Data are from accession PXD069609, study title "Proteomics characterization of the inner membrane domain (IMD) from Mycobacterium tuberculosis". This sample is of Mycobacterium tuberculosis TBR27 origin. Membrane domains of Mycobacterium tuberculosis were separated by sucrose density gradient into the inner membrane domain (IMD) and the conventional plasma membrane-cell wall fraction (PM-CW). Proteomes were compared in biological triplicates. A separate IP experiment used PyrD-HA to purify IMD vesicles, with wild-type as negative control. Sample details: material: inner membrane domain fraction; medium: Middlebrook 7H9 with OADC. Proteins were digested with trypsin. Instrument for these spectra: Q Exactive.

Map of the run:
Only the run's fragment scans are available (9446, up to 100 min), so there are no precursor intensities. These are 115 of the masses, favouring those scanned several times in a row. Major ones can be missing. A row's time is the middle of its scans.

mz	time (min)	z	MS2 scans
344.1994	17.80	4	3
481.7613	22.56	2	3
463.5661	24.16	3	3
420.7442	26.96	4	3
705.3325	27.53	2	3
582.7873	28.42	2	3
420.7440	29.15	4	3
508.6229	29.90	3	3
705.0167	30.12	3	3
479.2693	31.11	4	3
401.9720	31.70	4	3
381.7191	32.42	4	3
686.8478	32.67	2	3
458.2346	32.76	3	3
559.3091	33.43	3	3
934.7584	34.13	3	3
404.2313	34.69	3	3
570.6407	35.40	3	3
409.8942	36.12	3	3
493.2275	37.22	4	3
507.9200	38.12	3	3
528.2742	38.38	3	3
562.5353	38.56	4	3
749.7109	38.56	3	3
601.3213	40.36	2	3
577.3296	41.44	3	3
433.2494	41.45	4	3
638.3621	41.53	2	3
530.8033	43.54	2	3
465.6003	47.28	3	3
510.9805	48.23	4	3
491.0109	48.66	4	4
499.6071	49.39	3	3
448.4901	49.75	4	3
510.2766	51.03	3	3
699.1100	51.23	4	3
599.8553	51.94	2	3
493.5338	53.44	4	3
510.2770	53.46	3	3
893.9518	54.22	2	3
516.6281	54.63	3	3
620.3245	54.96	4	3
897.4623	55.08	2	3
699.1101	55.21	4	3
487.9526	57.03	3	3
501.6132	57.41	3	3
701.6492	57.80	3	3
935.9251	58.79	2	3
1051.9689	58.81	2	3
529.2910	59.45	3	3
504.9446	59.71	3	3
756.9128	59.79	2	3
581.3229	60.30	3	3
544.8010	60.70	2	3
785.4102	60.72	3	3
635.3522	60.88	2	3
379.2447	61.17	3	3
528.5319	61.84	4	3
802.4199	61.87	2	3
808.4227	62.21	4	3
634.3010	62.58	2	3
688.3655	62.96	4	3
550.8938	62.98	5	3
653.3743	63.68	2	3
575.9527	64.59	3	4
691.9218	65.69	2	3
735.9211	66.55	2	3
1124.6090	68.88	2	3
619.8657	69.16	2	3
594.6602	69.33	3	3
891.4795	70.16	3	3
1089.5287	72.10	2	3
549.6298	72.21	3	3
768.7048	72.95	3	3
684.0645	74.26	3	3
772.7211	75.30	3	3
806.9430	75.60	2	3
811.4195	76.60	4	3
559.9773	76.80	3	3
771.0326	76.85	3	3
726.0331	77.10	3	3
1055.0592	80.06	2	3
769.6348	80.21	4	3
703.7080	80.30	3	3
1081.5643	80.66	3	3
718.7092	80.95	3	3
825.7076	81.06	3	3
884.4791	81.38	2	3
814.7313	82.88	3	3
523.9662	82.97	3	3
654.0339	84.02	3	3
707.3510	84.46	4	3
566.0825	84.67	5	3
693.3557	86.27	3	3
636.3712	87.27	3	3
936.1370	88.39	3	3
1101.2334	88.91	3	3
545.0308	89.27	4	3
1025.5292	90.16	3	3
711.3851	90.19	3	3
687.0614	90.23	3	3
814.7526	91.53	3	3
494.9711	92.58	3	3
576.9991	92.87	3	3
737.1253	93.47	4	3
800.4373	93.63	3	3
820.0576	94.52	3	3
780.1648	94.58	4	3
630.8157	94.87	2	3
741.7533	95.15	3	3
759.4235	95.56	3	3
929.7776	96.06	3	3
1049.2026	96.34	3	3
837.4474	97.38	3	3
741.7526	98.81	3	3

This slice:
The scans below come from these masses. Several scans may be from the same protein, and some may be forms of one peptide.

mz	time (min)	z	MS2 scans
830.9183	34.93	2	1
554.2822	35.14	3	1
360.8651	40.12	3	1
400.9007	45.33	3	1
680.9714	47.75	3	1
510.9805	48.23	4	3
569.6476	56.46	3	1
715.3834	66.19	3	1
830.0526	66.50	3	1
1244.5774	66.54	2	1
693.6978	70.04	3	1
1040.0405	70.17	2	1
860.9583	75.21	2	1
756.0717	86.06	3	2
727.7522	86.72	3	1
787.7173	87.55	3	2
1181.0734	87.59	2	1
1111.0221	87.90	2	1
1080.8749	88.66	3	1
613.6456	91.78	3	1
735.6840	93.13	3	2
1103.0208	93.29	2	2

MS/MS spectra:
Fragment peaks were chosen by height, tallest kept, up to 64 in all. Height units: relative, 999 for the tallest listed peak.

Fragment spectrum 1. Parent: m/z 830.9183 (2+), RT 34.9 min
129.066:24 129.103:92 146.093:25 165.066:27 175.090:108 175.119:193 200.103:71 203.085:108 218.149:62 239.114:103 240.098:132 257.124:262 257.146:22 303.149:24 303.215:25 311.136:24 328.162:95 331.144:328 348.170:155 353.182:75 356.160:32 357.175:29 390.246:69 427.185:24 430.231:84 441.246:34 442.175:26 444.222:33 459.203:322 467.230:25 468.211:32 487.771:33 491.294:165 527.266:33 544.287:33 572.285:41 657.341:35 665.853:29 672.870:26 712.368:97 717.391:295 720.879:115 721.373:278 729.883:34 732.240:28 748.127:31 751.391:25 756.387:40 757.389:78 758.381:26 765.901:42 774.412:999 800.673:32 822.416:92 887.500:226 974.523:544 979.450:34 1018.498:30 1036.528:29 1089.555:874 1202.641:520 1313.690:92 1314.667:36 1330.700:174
What it could be:
#1 MAQQIDSLGPETSKR - 0.99
Ion assignments: 175.119 is y1 +R, 303.215 is y2 +K, 390.246 is y3 +S, 491.294 is y4 +T, 717.391 is y6 +PE, 774.412 is y7 +G, 887.500 is y8 +L, 974.523 is y9 +S, 487.771 is y9++, 1089.555 is y10 +D, 1202.641 is y11 +I, 1330.700 is y12 +Q, 665.853 is y12++, 729.883 is y13++ +Q, 203.085 is b2 +MA, 331.144 is b3 +Q, 459.203 is b4 +Q, 572.285 is b5 +I, 757.389 is y7-NH3, 657.341 is y12-NH3++, 720.879 is y13-H2O++, 721.373 is y13-NH3++, 442.175 is b4-NH3, 175.090 is a2, 303.149 is a3, 544.287 is a5, 822.416 is precursor-NH3++, 200.103 is internal AQ, 257.124 is internal QQ, 328.162 is internal AQQ, 357.175 is internal QID, 441.246 is internal AQQI, 758.381 is y7-NH3 isotope

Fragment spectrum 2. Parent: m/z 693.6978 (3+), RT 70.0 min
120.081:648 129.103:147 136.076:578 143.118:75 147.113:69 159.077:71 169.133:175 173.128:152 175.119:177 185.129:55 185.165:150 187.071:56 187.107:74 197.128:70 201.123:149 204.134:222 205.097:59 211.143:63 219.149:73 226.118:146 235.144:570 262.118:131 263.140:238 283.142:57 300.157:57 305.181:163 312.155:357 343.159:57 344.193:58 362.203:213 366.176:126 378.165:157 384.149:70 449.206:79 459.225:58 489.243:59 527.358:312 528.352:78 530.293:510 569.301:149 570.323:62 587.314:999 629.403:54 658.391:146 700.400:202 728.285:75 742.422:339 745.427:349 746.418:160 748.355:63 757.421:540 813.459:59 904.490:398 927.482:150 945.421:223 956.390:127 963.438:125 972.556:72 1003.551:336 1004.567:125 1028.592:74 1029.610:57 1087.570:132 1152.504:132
What it could be:
#1 YVDAIDANTIVFGIGPAGTGK - 0.99
Ion assignments: 147.113 is y1 +K, 204.134 is y2 +G, 305.181 is y3 +T, 362.203 is y4 +G, 530.293 is y6 +PA, 587.314 is y7 +G, 700.400 is y8 +I, 757.421 is y9 +G, 904.490 is y10 +F, 1003.551 is y11 +V, 263.140 is b2 +YV, 378.165 is b3 +D, 449.206 is b4 +A, 748.355 is b7 +IDA, 963.438 is b9 +NT, 129.103 is y1-H2O, 187.107 is y2-NH3, 344.193 is y4-H2O, 569.301 is y7-H2O, 235.144 is a2, 159.077 is internal GT, 185.129 is internal AI, 187.071 is internal DA, 205.097 is internal FG, 226.118 is internal GPA, 283.142 is internal GPAG, 300.157 is internal DAI, 120.081 is imm. F, 136.076 is imm. Y, 1004.567 is y11 isotope

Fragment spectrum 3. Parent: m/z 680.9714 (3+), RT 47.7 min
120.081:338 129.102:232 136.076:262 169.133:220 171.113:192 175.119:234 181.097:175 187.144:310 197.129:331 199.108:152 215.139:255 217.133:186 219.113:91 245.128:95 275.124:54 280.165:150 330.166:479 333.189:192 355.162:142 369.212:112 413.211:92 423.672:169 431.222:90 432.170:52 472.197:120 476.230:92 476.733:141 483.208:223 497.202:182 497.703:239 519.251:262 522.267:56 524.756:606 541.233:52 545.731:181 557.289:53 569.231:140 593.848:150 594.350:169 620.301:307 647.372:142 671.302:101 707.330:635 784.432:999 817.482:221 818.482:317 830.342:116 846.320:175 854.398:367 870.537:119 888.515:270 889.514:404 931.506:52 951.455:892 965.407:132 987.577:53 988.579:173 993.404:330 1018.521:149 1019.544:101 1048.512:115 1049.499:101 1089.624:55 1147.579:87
What it could be:
#1 YMHHYNFPPFSTGETGR - 0.99
Ion assignments: 175.119 is y1 +R, 333.189 is y3 +TG, 519.251 is y5 +GE, 620.301 is y6 +T, 707.330 is y7 +S, 854.398 is y8 +F, 951.455 is y9 +P, 476.230 is y9++, 1048.512 is y10 +P, 524.756 is y10++, 432.170 is b3 +YMH, 569.231 is b4 +H, 423.672 is b6++ +YN, 993.404 is b7 +F, 497.202 is b7++, 545.731 is b8++ +P, 541.233 is a4, 965.407 is a7, 217.133 is internal FP-CO, 245.128 is internal FP, 275.124 is internal HH, 120.081 is imm. F, 136.076 is imm. Y, 1049.499 is y10 isotope
Probably co-isolated: SSPTVAGLATNTLK, charge 2, m/z 680.38; its peaks: 647.372 is y6, 817.482 is y8, 888.515 is y9, 987.577 is y10

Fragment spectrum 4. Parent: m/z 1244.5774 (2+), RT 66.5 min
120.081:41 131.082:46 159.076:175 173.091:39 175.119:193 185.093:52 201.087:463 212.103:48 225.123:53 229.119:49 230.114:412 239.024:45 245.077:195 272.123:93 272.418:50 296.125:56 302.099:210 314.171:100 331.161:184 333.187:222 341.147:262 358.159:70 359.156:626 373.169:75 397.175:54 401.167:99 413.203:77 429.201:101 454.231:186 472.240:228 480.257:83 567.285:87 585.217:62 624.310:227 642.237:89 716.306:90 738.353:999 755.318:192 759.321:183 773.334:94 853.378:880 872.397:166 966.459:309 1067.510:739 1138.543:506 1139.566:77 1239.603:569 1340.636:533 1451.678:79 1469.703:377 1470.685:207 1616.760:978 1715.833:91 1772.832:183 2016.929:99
What it could be:
#1 SAAEIDEGVFETTATIDNGSFGTR - 0.99
Ion assignments: 175.119 is y1 +R, 333.187 is y3 +GT, 480.257 is y4 +F, 567.285 is y5 +S, 624.310 is y6 +G, 738.353 is y7 +N, 853.378 is y8 +D, 966.459 is y9 +I, 1067.510 is y10 +T, 1138.543 is y11 +A, 1239.603 is y12 +T, 1340.636 is y13 +T, 1469.703 is y14 +E, 1616.760 is y15 +F, 1715.833 is y16 +V, 1772.832 is y17 +G, 2016.929 is y19 +DE, 159.076 is b2 +SA, 230.114 is b3 +A, 359.156 is b4 +E, 472.240 is b5 +I, 716.306 is b7 +DE, 773.334 is b8 +G, 872.397 is b9 +V, 1451.678 is y14-H2O, 212.103 is b3-H2O, 341.147 is b4-H2O, 454.231 is b5-H2O, 755.318 is b8-H2O, 131.082 is a2, 331.161 is a4, 173.091 is internal TA, 201.087 is internal AE, 229.119 is internal ID, 245.077 is internal DE, 272.123 is internal AAE, 302.099 is internal DEG, 314.171 is internal AEI, 358.159 is internal EID, 401.167 is internal DEGV, 429.201 is internal AEID, 120.081 is imm. F, 1470.685 is y14 isotope

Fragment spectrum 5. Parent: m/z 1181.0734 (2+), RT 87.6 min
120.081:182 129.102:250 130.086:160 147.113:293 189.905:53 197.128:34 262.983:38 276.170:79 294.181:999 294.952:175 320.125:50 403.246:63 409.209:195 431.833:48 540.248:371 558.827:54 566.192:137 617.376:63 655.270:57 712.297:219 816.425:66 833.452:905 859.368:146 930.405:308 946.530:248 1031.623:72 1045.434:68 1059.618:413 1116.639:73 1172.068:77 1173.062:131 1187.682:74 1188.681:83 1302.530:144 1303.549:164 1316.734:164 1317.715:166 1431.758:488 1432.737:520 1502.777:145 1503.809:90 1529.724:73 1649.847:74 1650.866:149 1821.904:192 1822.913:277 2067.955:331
What it could be:
#1 RFVTLTDILGAEDAFGDMDFK - 0.99
Ion assignments: 147.113 is y1 +K, 294.181 is y2 +F, 409.209 is y3 +D, 540.248 is y4 +M, 655.270 is y5 +D, 712.297 is y6 +G, 859.368 is y7 +F, 930.405 is y8 +A, 1045.434 is y9 +D, 1302.530 is y12 +GAE, 403.246 is b3 +RFV, 617.376 is b5 +TL, 833.452 is b7 +TD, 946.530 is b8 +I, 1059.618 is b9 +L, 1116.639 is b10 +G, 558.827 is b10++, 1187.682 is b11 +A, 1316.734 is b12 +E, 1431.758 is b13 +D, 1502.777 is b14 +A, 1649.847 is b15 +F, 1821.904 is b17 +GD, 2067.955 is b19 +MD, 129.102 is y1-H2O, 130.086 is y1-NH3, 276.170 is y2-H2O, 816.425 is b7-NH3, 1031.623 is a9, 1172.068 is precursor-H2O++, 320.125 is internal FGD, 120.081 is imm. F, 1188.681 is b11 isotope, 1303.549 is y12 isotope, 1317.715 is b12 isotope, 1432.737 is b13 isotope, 1822.913 is b17 isotope

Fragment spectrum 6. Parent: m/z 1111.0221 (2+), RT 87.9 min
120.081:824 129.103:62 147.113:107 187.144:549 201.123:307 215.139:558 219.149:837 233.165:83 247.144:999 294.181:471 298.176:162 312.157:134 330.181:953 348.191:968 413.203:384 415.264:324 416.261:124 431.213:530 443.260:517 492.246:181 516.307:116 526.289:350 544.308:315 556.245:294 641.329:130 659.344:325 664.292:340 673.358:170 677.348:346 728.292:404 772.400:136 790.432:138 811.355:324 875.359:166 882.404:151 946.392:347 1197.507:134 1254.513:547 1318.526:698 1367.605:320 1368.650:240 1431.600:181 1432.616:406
What it could be:
#1 FVTLTDILGAEDAFGDM(+15.99)DFK - 0.99
Ion assignments: 147.113 is y1 +K, 294.181 is y2 +F, 556.245 is y4 +M(+15.99)D, 728.292 is y6 +GD, 875.359 is y7 +F, 946.392 is y8 +A, 1318.526 is y12, 1431.600 is y13 +L, 247.144 is b2 +FV, 348.191 is b3 +T, 677.348 is b6 +LTD, 790.432 is b7 +I, 129.103 is y1-H2O, 492.246 is y4-CH4SO, 664.292 is y6-CH4SO, 811.355 is y7-CH4SO, 882.404 is y8-CH4SO, 1197.507 is y11-CH4SO, 1254.513 is y12-CH4SO, 1367.605 is y13-CH4SO, 330.181 is b3-H2O, 443.260 is b4-H2O, 544.308 is b5-H2O, 659.344 is b6-H2O, 219.149 is a2, 187.144 is internal TL-CO, 201.123 is internal VT, 215.139 is internal TL, 431.213 is internal TLTD, 120.081 is imm. F

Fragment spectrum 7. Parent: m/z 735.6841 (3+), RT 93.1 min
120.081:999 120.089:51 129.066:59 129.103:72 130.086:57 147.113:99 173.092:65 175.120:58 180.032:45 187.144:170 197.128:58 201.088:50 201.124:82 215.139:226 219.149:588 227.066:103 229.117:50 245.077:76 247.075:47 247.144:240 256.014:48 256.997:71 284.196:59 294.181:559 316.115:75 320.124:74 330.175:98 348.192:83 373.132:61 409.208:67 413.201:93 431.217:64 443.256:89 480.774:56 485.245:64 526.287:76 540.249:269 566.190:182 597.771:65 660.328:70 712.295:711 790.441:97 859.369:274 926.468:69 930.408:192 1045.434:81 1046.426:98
Relative to scan 6, this peptide measures about 16.00 Da lighter. Shared peaks include that scan's b2, b3, b7, y1 and y2. Shifted by that mass: that scan's y4 to 540.249, y6 to 712.295, y7 to 859.369, y8 to 930.408.
What it could be:
#1 FVTLTDILGAEDAFGDMDFK - 0.99
Ion assignments: 147.113 is y1 +K, 294.181 is y2 +F, 409.208 is y3 +D, 540.249 is y4 +M, 712.295 is y6 +GD, 859.369 is y7 +F, 930.408 is y8 +A, 1045.434 is y9 +D, 247.144 is b2 +FV, 348.192 is b3 +T, 790.441 is b7, 129.103 is y1-H2O, 130.086 is y1-NH3, 219.149 is a2, 129.066 is internal GA, 173.092 is internal AE-CO, 187.144 is internal TL-CO, 197.128 is internal TL-H2O, 201.088 is internal AE, 201.124 is internal VT, 215.139 is internal TL, 227.066 is internal ED-H2O, 229.117 is internal DI, 245.077 is internal ED, 247.075 is internal DM, 284.196 is internal ILG, 316.115 is internal AED, 320.124 is internal FGD, 373.132 is internal GAED, 431.217 is internal TLTD, 443.256 is internal LTDI, 120.081 is imm. F, 1046.426 is y9 isotope

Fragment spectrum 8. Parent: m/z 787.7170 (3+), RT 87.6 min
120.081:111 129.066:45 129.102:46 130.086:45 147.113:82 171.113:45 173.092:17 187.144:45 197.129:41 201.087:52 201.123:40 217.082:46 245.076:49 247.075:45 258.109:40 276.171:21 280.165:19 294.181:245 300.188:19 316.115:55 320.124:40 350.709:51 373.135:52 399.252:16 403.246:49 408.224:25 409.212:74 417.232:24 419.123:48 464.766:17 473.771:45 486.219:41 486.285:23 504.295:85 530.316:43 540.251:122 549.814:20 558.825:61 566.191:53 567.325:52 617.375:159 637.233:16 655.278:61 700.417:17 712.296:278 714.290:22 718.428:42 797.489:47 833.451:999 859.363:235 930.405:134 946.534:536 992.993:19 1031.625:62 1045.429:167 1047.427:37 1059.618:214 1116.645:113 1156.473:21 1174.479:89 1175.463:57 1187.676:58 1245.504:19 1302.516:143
The same neutral mass as scan 5, at another charge and at about the same time. Shared peaks include scan 5's y3, y4, y5, y6, y7, y8, y9 and y12.
What it could be:
#1 RFVTLTDILGAEDAFGDMDFK - 0.99
Ion assignments: 147.113 is y1 +K, 294.181 is y2 +F, 409.212 is y3 +D, 540.251 is y4 +M, 655.278 is y5 +D, 712.296 is y6 +G, 859.363 is y7 +F, 930.405 is y8 +A, 1045.429 is y9 +D, 1174.479 is y10 +E, 1245.504 is y11 +A, 1302.516 is y12 +G, 403.246 is b3 +RFV, 504.295 is b4 +T, 617.375 is b5 +L, 718.428 is b6 +T, 833.451 is b7 +D, 417.232 is b7++, 946.534 is b8 +I, 473.771 is b8++, 1059.618 is b9 +L, 530.316 is b9++, 1116.645 is b10 +G, 558.825 is b10++, 1187.676 is b11 +A, 129.102 is y1-H2O, 130.086 is y1-NH3, 276.171 is y2-H2O, 1156.473 is y10-H2O, 486.285 is b4-H2O, 300.188 is b5-H2O++, 700.417 is b6-H2O, 350.709 is b6-H2O++, 408.224 is b7-H2O++, 464.766 is b8-H2O++, 549.814 is b10-H2O++, 1031.625 is a9, 129.066 is internal GA, 171.113 is internal LG, 173.092 is internal AE-CO, 201.087 is internal AE, 201.123 is internal VT, 217.082 is internal TD, 245.076 is internal ED, 247.075 is internal DM, 258.109 is internal GAE, 316.115 is internal AED, 320.124 is internal FGD, 373.135 is internal GAED, 419.123 is internal GDMD, 120.081 is imm. F, 1175.463 is y10 isotope

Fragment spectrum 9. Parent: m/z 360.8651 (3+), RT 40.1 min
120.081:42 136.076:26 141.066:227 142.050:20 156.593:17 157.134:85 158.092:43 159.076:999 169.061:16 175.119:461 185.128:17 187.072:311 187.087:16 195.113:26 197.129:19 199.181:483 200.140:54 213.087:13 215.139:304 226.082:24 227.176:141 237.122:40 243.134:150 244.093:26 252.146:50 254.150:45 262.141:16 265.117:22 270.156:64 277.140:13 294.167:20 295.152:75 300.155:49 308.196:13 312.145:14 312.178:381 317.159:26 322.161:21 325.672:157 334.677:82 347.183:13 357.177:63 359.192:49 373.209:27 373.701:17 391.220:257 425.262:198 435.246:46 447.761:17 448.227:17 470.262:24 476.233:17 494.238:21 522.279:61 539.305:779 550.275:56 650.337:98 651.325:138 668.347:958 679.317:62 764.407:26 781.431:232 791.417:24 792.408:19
What it could be:
#1 DALLENIHR - 0.99
Ion assignments: 175.119 is y1 +R, 312.178 is y2 +H, 156.593 is y2++, 425.262 is y3 +I, 539.305 is y4 +N, 270.156 is y4++, 668.347 is y5 +E, 334.677 is y5++, 781.431 is y6 +L, 391.220 is y6++, 447.761 is y7++ +L, 187.072 is b2 +DA, 300.155 is b3 +L, 158.092 is y1-NH3, 294.167 is y2-H2O, 295.152 is y2-NH3, 522.279 is y4-NH3, 650.337 is y5-H2O, 651.325 is y5-NH3, 325.672 is y5-H2O++, 764.407 is y6-NH3, 169.061 is b2-H2O, 159.076 is a2, 157.134 is internal AL-CO, 185.128 is internal AL, 199.181 is internal LL-CO, 215.139 is internal LE-CO, 226.082 is internal EN-H2O, 227.176 is internal LL, 243.134 is internal LE, 244.093 is internal EN, 357.177 is internal LEN, 470.262 is internal LLEN, 494.238 is internal ENIH

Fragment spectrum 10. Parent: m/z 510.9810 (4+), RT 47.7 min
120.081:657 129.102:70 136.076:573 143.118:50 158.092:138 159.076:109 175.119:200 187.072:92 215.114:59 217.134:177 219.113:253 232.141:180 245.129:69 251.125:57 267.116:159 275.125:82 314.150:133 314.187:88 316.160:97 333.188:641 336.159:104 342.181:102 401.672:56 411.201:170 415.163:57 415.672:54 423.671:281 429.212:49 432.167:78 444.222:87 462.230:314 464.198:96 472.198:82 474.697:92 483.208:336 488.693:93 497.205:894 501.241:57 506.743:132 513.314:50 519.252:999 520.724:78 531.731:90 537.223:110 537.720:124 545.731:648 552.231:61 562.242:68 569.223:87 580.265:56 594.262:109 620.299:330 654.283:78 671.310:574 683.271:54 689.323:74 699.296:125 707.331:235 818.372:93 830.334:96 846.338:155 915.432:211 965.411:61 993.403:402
The same neutral mass as scan 3, at another charge and at about the same time. Recurring here: that scan's b7, b7++, b8++, y1, y3, y5, y6 and y7.
What it could be:
#1 YMHHYNFPPFSTGETGR - 0.99
Ion assignments: 175.119 is y1 +R, 232.141 is y2 +G, 333.188 is y3 +T, 462.230 is y4 +E, 519.252 is y5 +G, 620.299 is y6 +T, 707.331 is y7 +S, 432.167 is b3 +YMH, 569.223 is b4 +H, 846.338 is b6 +YN, 423.671 is b6++, 993.403 is b7 +F, 497.205 is b7++, 545.731 is b8++ +P, 594.262 is b9++ +P, 158.092 is y1-NH3, 215.114 is y2-NH3, 316.160 is y3-NH3, 444.222 is y4-H2O, 501.241 is y5-H2O, 251.125 is y5-H2O++, 689.323 is y7-H2O, 488.693 is b7-NH3++, 537.223 is b8-NH3++, 267.116 is a2, 965.411 is a7, 159.076 is internal TG, 187.072 is internal GE, 217.134 is internal FP-CO, 245.129 is internal FP, 275.125 is internal HH, 336.159 is internal FST, 342.181 is internal FPP, 429.212 is internal PPFS, 552.231 is internal HHYN, 562.242 is internal HYNF, 120.081 is imm. F, 136.076 is imm. Y, 537.720 is b8-NH3++ isotope

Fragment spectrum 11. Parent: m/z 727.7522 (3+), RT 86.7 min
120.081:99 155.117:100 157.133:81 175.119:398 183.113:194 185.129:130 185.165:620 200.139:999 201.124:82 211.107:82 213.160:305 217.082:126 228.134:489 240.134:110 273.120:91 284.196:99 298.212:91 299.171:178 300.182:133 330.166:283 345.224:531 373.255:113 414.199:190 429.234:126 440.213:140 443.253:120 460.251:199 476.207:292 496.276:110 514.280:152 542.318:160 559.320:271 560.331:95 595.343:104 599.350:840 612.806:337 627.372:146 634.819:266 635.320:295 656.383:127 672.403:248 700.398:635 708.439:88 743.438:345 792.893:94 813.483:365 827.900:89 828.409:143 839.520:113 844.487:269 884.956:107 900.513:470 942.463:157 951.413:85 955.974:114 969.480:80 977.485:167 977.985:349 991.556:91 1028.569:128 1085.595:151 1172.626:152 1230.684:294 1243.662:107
What it could be:
#1 VISELIAIVASGQSLTPEVVR - 0.99
Ion assignments: 175.119 is y1 +R, 373.255 is y3 +VV, 599.350 is y5 +PE, 700.398 is y6 +T, 813.483 is y7 +L, 900.513 is y8 +S, 1028.569 is y9 +Q, 1085.595 is y10 +G, 1172.626 is y11 +S, 1243.662 is y12 +A, 213.160 is b2 +VI, 429.234 is b4 +SE, 542.318 is b5 +L, 839.520 is b8 +IAI, 185.165 is a2, 273.120 is internal SGQ, 284.196 is internal AIV, 298.212 is internal LIA, 330.166 is internal ISE, 443.253 is internal ISEL

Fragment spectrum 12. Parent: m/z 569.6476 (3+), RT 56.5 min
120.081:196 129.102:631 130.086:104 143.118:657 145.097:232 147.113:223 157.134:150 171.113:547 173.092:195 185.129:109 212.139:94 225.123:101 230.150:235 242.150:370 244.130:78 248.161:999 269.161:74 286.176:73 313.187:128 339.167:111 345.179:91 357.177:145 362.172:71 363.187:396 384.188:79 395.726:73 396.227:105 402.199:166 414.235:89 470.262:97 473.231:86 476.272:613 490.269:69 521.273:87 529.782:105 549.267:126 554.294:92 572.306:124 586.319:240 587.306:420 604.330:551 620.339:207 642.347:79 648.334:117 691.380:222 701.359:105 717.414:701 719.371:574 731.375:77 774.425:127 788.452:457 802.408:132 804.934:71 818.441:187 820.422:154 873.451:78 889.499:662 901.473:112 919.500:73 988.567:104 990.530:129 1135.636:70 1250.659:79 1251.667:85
What it could be:
#1 VAGTKDFVTALQLDTK - 0.99
Ion assignments: 147.113 is y1 +K, 248.161 is y2 +T, 363.187 is y3 +D, 476.272 is y4 +L, 604.330 is y5 +Q, 717.414 is y6 +L, 788.452 is y7 +A, 889.499 is y8 +T, 988.567 is y9 +V, 1135.636 is y10 +F, 1250.659 is y11 +D, 171.113 is b2 +VA, 572.306 is b6, 719.371 is b7 +F, 818.441 is b8 +V, 990.530 is b10 +TA, 129.102 is y1-H2O, 130.086 is y1-NH3, 230.150 is y2-H2O, 345.179 is y3-H2O, 173.092 is y3-H2O++, 586.319 is y5-H2O, 587.306 is y5-NH3, 554.294 is b6-H2O, 701.359 is b7-H2O, 901.473 is b9-H2O, 143.118 is a2, 691.380 is a7, 157.134 is internal AL-CO, 185.129 is internal AL, 242.150 is internal LQ, 244.130 is internal KD, 286.176 is internal TAL, 313.187 is internal ALQ, 357.177 is internal QLD, 362.172 is internal DFV, 402.199 is internal GTKD, 414.235 is internal TALQ, 470.262 is internal LQLD, 490.269 is internal KDFV, 120.081 is imm. F, 1251.667 is y11 isotope

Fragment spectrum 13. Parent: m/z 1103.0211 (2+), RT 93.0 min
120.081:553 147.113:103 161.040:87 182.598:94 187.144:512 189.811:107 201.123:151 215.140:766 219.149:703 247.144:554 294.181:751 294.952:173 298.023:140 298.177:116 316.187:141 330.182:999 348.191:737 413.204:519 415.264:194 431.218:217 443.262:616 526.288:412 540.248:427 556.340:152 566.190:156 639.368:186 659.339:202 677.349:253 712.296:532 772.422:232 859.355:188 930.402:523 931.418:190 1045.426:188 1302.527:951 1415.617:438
Same neutral mass as scan 7, at another charge and at about the same time. The peaks in common include that scan's b2, b3, y1, y2, y4, y6, y8 and y9.
What it could be:
#1 FVTLTDILGAEDAFGDMDFK - 0.99
Ion assignments: 147.113 is y1 +K, 294.181 is y2 +F, 540.248 is y4 +MD, 712.296 is y6 +GD, 930.402 is y8 +AF, 1045.426 is y9 +D, 1302.527 is y12 +GAE, 1415.617 is y13 +L, 247.144 is b2 +FV, 348.191 is b3 +T, 677.349 is b6 +LTD, 330.182 is b3-H2O, 443.262 is b4-H2O, 659.339 is b6-H2O, 772.422 is b7-H2O, 219.149 is a2, 187.144 is internal TL-CO, 201.123 is internal VT, 215.140 is internal TL, 298.177 is internal TLT-H2O, 316.187 is internal TLT, 431.218 is internal TLTD, 120.081 is imm. F, 931.418 is y8 isotope

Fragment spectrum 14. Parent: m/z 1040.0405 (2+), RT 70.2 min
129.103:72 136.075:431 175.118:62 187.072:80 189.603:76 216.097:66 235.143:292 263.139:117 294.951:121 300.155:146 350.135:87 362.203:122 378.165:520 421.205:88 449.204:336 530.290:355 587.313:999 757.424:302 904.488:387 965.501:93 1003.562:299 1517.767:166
Same neutral mass as scan 2, in a different charge state and at about the same time. The peaks in common include that scan's b3, b4, y4, y6, y7, y9, y10 and y11.
What it could be:
#1 YVDAIDANTIVFGIGPAGTGK - 0.99
Ion assignments: 362.203 is y4, 530.290 is y6 +PA, 587.313 is y7 +G, 757.424 is y9 +GI, 904.488 is y10 +F, 1003.562 is y11 +V, 1517.767 is y16, 263.139 is b2 +YV, 378.165 is b3 +D, 449.204 is b4 +A, 129.103 is y1-H2O, 235.143 is a2, 421.205 is a4, 187.072 is internal DA, 216.097 is internal NT, 300.155 is internal DAI, 136.075 is imm. Y

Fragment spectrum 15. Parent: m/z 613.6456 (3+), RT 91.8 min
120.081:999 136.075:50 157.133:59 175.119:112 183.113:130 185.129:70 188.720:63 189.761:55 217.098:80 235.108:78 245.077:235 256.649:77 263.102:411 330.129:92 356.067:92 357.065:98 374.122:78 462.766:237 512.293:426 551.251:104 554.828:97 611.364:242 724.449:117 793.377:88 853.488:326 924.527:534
What it could be:
#1 (-17.03)-QVFDEEALAELVHSIR - 0.90
Ion assignments: 175.119 is y1 +R, 512.293 is y4 +HSI, 256.649 is y4++, 611.364 is y5 +V, 724.449 is y6 +L, 853.488 is y7 +E, 924.527 is y8 +A, 462.766 is y8++, 554.828 is y10++ +AL, 183.113 is a2, 157.133 is internal AL-CO, 185.129 is internal AL, 235.108 is internal FD-CO, 245.077 is internal DE, 263.102 is internal FD, 330.129 is internal EEA, 374.122 is internal DEE, 120.081 is imm. F

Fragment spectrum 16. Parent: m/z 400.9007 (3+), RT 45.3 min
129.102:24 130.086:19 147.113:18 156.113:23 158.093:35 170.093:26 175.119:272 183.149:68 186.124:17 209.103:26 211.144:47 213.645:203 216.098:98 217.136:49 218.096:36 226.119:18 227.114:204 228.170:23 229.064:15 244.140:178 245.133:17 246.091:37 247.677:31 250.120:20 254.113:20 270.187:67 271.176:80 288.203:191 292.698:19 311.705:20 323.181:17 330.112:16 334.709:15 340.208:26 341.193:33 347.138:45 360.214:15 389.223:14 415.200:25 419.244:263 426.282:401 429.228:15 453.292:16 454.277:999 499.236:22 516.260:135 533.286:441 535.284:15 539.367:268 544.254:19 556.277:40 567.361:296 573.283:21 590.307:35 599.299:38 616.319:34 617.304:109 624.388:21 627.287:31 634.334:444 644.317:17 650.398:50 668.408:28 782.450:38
What it could be:
#1 SRPLITNMIR - 0.99
Ion assignments: 175.119 is y1 +R, 288.203 is y2 +I, 419.244 is y3 +M, 533.286 is y4 +N, 634.334 is y5 +T, 244.140 is b2 +SR, 341.193 is b3 +P, 454.277 is b4 +L, 567.361 is b5 +I, 668.408 is b6 +T, 334.709 is b6++, 782.450 is b7 +N, 158.093 is y1-NH3, 270.187 is y2-H2O, 271.176 is y2-NH3, 516.260 is y4-NH3, 616.319 is y5-H2O, 617.304 is y5-NH3, 227.114 is b2-NH3, 323.181 is b3-H2O, 650.398 is b6-H2O, 426.282 is a4, 539.367 is a5, 183.149 is internal PL-CO, 211.144 is internal PL, 216.098 is internal TN, 217.136 is internal MI-CO, 218.096 is internal NM-CO, 245.133 is internal MI, 246.091 is internal NM, 347.138 is internal TNM

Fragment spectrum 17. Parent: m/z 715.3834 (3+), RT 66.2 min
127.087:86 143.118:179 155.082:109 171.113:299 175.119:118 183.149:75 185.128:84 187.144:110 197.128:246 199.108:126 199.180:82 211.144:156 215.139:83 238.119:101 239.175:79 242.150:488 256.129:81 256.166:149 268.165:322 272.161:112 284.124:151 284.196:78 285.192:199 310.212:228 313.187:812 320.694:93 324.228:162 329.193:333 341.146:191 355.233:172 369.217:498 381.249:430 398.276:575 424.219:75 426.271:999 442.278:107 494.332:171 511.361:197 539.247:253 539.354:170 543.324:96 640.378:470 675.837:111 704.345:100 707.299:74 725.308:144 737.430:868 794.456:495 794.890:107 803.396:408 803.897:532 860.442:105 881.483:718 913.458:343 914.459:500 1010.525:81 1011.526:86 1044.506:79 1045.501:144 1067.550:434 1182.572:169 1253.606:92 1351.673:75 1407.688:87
What it could be:
#1 GLAALIPTGPADGESGPPTLGPR - 0.99
Ion assignments: 175.119 is y1 +R, 329.193 is y3 +GP, 442.278 is y4 +L, 543.324 is y5 +T, 640.378 is y6 +P, 320.694 is y6++, 369.217 is y7++ +P, 881.483 is y9 +SG, 1010.525 is y10 +E, 1067.550 is y11 +G, 1182.572 is y12 +D, 1253.606 is y13 +A, 675.837 is y14++ +P, 704.345 is y15++ +G, 803.396 is y17++ +PT, 171.113 is b2 +GL, 242.150 is b3 +A, 313.187 is b4 +A, 426.271 is b5 +L, 539.354 is b6 +I, 794.890 is y17-NH3++, 143.118 is a2, 285.192 is a4, 398.276 is a5, 511.361 is a6, 127.087 is internal GP-CO, 155.082 is internal GP, 183.149 is internal IP-CO, 185.128 is internal LA, 187.144 is internal TL-CO, 197.128 is internal TL-H2O, 199.108 is internal PT, 211.144 is internal IP, 215.139 is internal TL, 238.119 is internal PTG-H2O, 256.129 is internal PTG, 256.166 is internal LAA, 268.165 is internal LGP, 272.161 is internal TLG, 284.124 is internal PAD, 324.228 is internal LIP, 341.146 is internal GPAD, 424.219 is internal PTGPA, 539.247 is internal PTGPAD, 803.897 is y17++ isotope, 1011.526 is y10 isotope

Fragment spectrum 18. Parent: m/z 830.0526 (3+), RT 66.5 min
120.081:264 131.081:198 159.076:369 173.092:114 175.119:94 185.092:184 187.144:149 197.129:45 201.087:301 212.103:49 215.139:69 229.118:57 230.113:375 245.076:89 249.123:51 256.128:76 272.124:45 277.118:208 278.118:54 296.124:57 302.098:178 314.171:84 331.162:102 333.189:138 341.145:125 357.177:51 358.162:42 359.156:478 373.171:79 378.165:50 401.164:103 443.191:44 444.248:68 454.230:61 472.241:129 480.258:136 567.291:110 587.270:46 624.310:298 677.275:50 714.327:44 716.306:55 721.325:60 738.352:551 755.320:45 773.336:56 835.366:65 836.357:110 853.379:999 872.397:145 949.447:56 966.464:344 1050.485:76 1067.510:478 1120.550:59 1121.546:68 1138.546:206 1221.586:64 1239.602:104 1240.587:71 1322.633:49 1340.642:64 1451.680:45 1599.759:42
Same neutral mass as scan 4, at another charge and at about the same time. The peaks in common include that scan's y6, y7, y8, y9, y10, y11, y12 and y13.
What it could be:
#1 SAAEIDEGVFETTATIDNGSFGTR - 0.99
Ion assignments: 175.119 is y1 +R, 333.189 is y3 +GT, 480.258 is y4 +F, 567.291 is y5 +S, 624.310 is y6 +G, 738.352 is y7 +N, 853.379 is y8 +D, 966.464 is y9 +I, 1067.510 is y10 +T, 1138.546 is y11 +A, 1239.602 is y12 +T, 1340.642 is y13 +T, 159.076 is b2 +SA, 230.113 is b3 +A, 359.156 is b4 +E, 472.241 is b5 +I, 587.270 is b6 +D, 716.306 is b7 +E, 773.336 is b8 +G, 872.397 is b9 +V, 721.325 is y7-NH3, 835.366 is y8-H2O, 836.357 is y8-NH3, 949.447 is y9-NH3, 1050.485 is y10-NH3, 1120.550 is y11-H2O, 1221.586 is y12-H2O, 1322.633 is y13-H2O, 1451.680 is y14-H2O, 212.103 is b3-H2O, 341.145 is b4-H2O, 454.230 is b5-H2O, 755.320 is b8-H2O, 131.081 is a2, 331.162 is a4, 444.248 is a5, 173.092 is internal TA, 187.144 is internal TI-CO, 197.129 is internal TI-H2O, 201.087 is internal AE, 215.139 is internal TI, 229.118 is internal ID, 245.076 is internal DE, 249.123 is internal FE-CO, 272.124 is internal AAE, 277.118 is internal FE, 302.098 is internal DEG, 314.171 is internal AEI, 358.162 is internal EID, 378.165 is internal FET, 401.164 is internal DEGV, 120.081 is imm. F, 278.118 is internal FE isotope, 1121.546 is y11-H2O isotope, 1240.587 is y12 isotope

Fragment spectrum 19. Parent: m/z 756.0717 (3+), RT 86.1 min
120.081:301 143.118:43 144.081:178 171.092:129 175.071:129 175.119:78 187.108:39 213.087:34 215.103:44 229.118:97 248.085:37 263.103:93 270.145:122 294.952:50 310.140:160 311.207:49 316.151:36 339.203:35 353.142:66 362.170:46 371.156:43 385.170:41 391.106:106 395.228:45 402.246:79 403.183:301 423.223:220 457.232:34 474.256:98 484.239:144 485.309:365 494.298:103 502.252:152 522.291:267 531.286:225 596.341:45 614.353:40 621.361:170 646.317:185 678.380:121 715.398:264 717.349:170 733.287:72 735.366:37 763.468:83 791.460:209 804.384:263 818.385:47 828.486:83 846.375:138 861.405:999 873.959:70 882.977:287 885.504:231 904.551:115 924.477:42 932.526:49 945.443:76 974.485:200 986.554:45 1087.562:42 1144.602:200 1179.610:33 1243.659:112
What it could be:
#1 SSIDVPPDLVVGLLGSADENLR - 0.99
Ion assignments: 175.119 is y1 +R, 402.246 is y3 +NL, 531.286 is y4 +E, 646.317 is y5 +D, 717.349 is y6 +A, 804.384 is y7 +S, 861.405 is y8 +G, 974.485 is y9 +L, 1087.562 is y10 +L, 1144.602 is y11 +G, 1243.659 is y12 +V, 882.977 is y17++, 932.526 is y18++ +V, 175.071 is b2 +SS, 403.183 is b4 +ID, 502.252 is b5 +V, 924.477 is b9, 1179.610 is b12 +VVG, 873.959 is y17-H2O++, 270.145 is b3-H2O, 385.170 is b4-H2O, 484.239 is b5-H2O, 474.256 is a5, 187.108 is internal DV-CO, 213.087 is internal PD, 215.103 is internal DV, 229.118 is internal ID, 310.140 is internal PPD, 316.151 is internal SID, 423.223 is internal PPDL, 522.291 is internal PPDLV, 621.361 is internal PPDLVV

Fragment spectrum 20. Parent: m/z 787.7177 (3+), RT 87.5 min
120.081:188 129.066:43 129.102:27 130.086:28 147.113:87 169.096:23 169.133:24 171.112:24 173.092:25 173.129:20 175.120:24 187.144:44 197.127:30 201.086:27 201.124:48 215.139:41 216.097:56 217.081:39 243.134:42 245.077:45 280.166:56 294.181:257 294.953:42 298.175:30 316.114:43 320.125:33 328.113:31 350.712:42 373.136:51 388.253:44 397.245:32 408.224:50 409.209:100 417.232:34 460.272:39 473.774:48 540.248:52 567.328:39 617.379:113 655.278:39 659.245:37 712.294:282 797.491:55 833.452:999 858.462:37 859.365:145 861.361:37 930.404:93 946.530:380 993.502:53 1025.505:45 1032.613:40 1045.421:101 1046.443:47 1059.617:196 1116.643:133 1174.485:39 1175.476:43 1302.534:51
The same neutral mass as scan 5, at another charge and at about the same time. Shared peaks include that scan's y3, y4, y5, y6, y7, y8, y9 and y12.
What it could be:
#1 RFVTLTDILGAEDAFGDMDFK - 0.99
Ion assignments: 147.113 is y1 +K, 294.181 is y2 +F, 409.209 is y3 +D, 540.248 is y4 +M, 655.278 is y5 +D, 712.294 is y6 +G, 859.365 is y7 +F, 930.404 is y8 +A, 1045.421 is y9 +D, 1174.485 is y10 +E, 1302.534 is y12 +GA, 617.379 is b5, 833.452 is b7 +TD, 417.232 is b7++, 946.530 is b8 +I, 473.774 is b8++, 1059.617 is b9 +L, 1116.643 is b10 +G, 129.102 is y1-H2O, 130.086 is y1-NH3, 350.712 is b6-H2O++, 408.224 is b7-H2O++, 129.066 is internal GA, 171.112 is internal LG, 173.092 is internal AE-CO, 173.129 is internal VT-CO, 187.144 is internal TL-CO, 197.127 is internal TL-H2O, 201.086 is internal AE, 201.124 is internal VT, 215.139 is internal TL, 217.081 is internal TD, 245.077 is internal ED, 316.114 is internal AED, 320.125 is internal FGD, 373.136 is internal GAED, 120.081 is imm. F, 1175.476 is y10 isotope

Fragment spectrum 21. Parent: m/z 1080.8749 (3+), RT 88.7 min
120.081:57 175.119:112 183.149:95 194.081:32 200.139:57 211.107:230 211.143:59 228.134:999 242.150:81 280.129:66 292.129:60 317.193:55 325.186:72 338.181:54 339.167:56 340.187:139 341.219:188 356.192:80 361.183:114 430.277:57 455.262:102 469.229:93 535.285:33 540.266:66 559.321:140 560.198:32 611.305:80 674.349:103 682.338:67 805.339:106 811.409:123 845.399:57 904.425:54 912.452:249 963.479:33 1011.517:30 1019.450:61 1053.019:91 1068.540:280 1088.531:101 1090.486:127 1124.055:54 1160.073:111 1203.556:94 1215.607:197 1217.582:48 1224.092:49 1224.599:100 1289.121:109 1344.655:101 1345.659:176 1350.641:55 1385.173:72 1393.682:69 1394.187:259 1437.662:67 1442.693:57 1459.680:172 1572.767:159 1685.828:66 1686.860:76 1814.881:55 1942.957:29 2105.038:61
What it could be:
#1 VQLNPLEEAAAYQQLLDEFGVTHDELAAR - 0.99
Ion assignments: 175.119 is y1 +R, 317.193 is y3 +AA, 430.277 is y4 +L, 559.321 is y5 +E, 674.349 is y6 +D, 811.409 is y7 +H, 912.452 is y8 +T, 1011.517 is y9 +V, 1068.540 is y10 +G, 1215.607 is y11 +F, 1344.655 is y12 +E, 1459.680 is y13 +D, 1572.767 is y14 +L, 1685.828 is y15 +L, 2105.038 is y18 +YQQ, 1053.019 is y18++, 1088.531 is y19++ +A, 1124.055 is y20++ +A, 1224.092 is y22++ +EA, 1393.682 is y25++ +PLE, 228.134 is b2 +VQ, 341.219 is b3 +L, 455.262 is b4 +N, 1385.173 is y25-NH3++, 211.107 is b2-NH3, 535.285 is b5-NH3, 200.139 is a2, 183.149 is internal PL-CO, 211.143 is internal PL, 242.150 is internal QL, 292.129 is internal YQ, 325.186 is internal LNP, 338.181 is internal VTH, 340.187 is internal PLE, 356.192 is internal QLN, 469.229 is internal PLEE, 540.266 is internal PLEEA, 611.305 is internal PLEEAA, 120.081 is imm. F, 1224.599 is y22++ isotope

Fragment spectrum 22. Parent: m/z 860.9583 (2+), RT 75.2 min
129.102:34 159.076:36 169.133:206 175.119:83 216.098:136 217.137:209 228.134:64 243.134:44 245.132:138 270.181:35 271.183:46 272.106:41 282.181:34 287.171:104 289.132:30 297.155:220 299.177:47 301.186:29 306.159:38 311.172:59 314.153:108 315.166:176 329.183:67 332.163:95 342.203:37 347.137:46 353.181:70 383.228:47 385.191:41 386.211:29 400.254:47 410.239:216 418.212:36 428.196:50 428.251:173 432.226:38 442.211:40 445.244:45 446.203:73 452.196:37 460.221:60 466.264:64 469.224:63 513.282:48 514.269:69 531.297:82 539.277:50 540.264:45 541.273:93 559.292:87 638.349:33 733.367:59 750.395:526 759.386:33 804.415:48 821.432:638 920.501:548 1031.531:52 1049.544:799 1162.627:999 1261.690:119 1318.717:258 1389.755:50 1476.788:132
What it could be:
#1 LMSAGVIEVAPLAYMR - 0.99
Ion assignments: 175.119 is y1 +R, 306.159 is y2 +M, 469.224 is y3 +Y, 540.264 is y4 +A, 750.395 is y6 +PL, 821.432 is y7 +A, 920.501 is y8 +V, 1049.544 is y9 +E, 1162.627 is y10 +I, 1261.690 is y11 +V, 1318.717 is y12 +G, 1389.755 is y13 +A, 1476.788 is y14 +S, 804.415 is y15++ +M, 245.132 is b2 +LM, 332.163 is b3 +S, 460.221 is b5 +AG, 559.292 is b6 +V, 289.132 is y2-NH3, 452.196 is y3-NH3, 733.367 is y6-NH3, 1031.531 is y9-H2O, 314.153 is b3-H2O, 385.191 is b4-H2O, 442.211 is b5-H2O, 217.137 is a2, 432.226 is a5, 531.297 is a6, 159.076 is internal SA, 216.098 is internal SAG, 228.134 is internal AGV, 243.134 is internal IE, 270.181 is internal GVI, 282.181 is internal APL, 315.166 is internal SAGV, 342.203 is internal VIE, 347.137 is internal MSAG, 445.244 is internal PLAY

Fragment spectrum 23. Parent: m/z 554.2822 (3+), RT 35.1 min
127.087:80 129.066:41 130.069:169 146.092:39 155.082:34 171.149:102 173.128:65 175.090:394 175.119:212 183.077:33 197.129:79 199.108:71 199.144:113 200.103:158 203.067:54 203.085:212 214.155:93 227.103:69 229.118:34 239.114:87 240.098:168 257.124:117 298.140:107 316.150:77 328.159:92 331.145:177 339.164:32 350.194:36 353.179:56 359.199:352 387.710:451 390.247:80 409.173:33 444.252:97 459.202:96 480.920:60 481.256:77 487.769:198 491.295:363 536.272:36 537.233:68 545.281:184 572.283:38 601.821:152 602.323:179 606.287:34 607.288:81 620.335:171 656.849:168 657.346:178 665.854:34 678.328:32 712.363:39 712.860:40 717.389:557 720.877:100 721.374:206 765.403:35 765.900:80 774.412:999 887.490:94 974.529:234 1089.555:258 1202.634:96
Same neutral mass as scan 1, in a different charge state and at about the same time. Shared peaks include that scan's y6, y7, y8, y9, y9++, y10, y11 and y12++.
What it could be:
#1 MAQQIDSLGPETSKR - 0.99
Ion assignments: 175.119 is y1 +R, 390.247 is y3 +SK, 491.295 is y4 +T, 620.335 is y5 +E, 717.389 is y6 +P, 359.199 is y6++, 774.412 is y7 +G, 387.710 is y7++, 887.490 is y8 +L, 444.252 is y8++, 974.529 is y9 +S, 487.769 is y9++, 1089.555 is y10 +D, 545.281 is y10++, 1202.634 is y11 +I, 601.821 is y11++, 665.854 is y12++ +Q, 765.403 is y14++ +AQ, 203.085 is b2 +MA, 331.145 is b3 +Q, 459.202 is b4 +Q, 572.283 is b5 +I, 602.323 is y5-H2O, 350.194 is y6-H2O++, 536.272 is y10-H2O++, 656.849 is y12-H2O++, 657.346 is y12-NH3++, 720.877 is y13-H2O++, 721.374 is y13-NH3++, 175.090 is a2, 127.087 is internal GP-CO, 155.082 is internal GP, 199.108 is internal PE-CO, 200.103 is internal AQ, 203.067 is internal DS, 227.103 is internal PE, 229.118 is internal ID, 257.124 is internal QQ, 298.140 is internal IDS-H2O, 316.150 is internal IDS, 328.159 is internal AQQ

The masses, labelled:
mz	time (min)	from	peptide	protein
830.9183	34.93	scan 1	MAQQIDSLGPETSKR	pnp
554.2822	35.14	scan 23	MAQQIDSLGPETSKR	pnp
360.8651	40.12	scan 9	DALLENIHR	parB
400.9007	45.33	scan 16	SRPLITNMIR	parB
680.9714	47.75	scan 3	YMHHYNFPPFSTGETGR	pnp
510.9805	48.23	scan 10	YMHHYNFPPFSTGETGR	pnp
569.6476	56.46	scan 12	VAGTKDFVTALQLDTK	pnp
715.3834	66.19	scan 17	GLAALIPTGPADGESGPPTLGPR	parB
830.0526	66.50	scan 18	SAAEIDEGVFETTATIDNGSFGTR	pnp
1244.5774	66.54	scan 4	SAAEIDEGVFETTATIDNGSFGTR	pnp
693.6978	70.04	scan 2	YVDAIDANTIVFGIGPAGTGK	Rv2368c
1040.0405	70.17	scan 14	YVDAIDANTIVFGIGPAGTGK	Rv2368c
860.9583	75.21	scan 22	LMSAGVIEVAPLAYMR	Rv2368c
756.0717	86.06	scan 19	SSIDVPPDLVVGLLGSADENLR	Rv2368c
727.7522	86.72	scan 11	VISELIAIVASGQSLTPEVVR	Rv2368c
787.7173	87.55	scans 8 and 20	RFVTLTDILGAEDAFGDMDFK	pnp
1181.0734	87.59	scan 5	RFVTLTDILGAEDAFGDMDFK	pnp
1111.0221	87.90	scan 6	FVTLTDILGAEDAFGDM(+15.99)DFK	pnp
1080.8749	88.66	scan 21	VQLNPLEEAAAYQQLLDEFGVTHDELAAR	parB
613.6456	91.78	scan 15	(-17.03)-QVFDEEALAELVHSIR	parB
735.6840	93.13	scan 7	FVTLTDILGAEDAFGDMDFK	pnp
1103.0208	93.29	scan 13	FVTLTDILGAEDAFGDMDFK	pnp

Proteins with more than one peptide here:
- Scans 1, 3, 4, 5, 6, 7, 8, 10, 12, 13, 18, 20 and 23: 6 peptides of Polyribonucleotide nucleotidyltransferase (pnp, P9WI57). These scans cover residues 2-25, 392-423 and 517-553 of its 752 residues.
- Scans 2, 11, 14, 19 and 22: 4 peptides of PhoH-like protein (Rv2368c, P9WIA3). These scans cover residues 23-44, 76-96, 136-156 and 223-238 of its 352 residues.
- Scans 9, 15, 16, 17 and 21: 5 peptides of Probable chromosome-partitioning protein ParB (parB, P9WIJ9). These scans cover residues 14-36, 77-92, 149-186 and 190-199 of its 344 residues.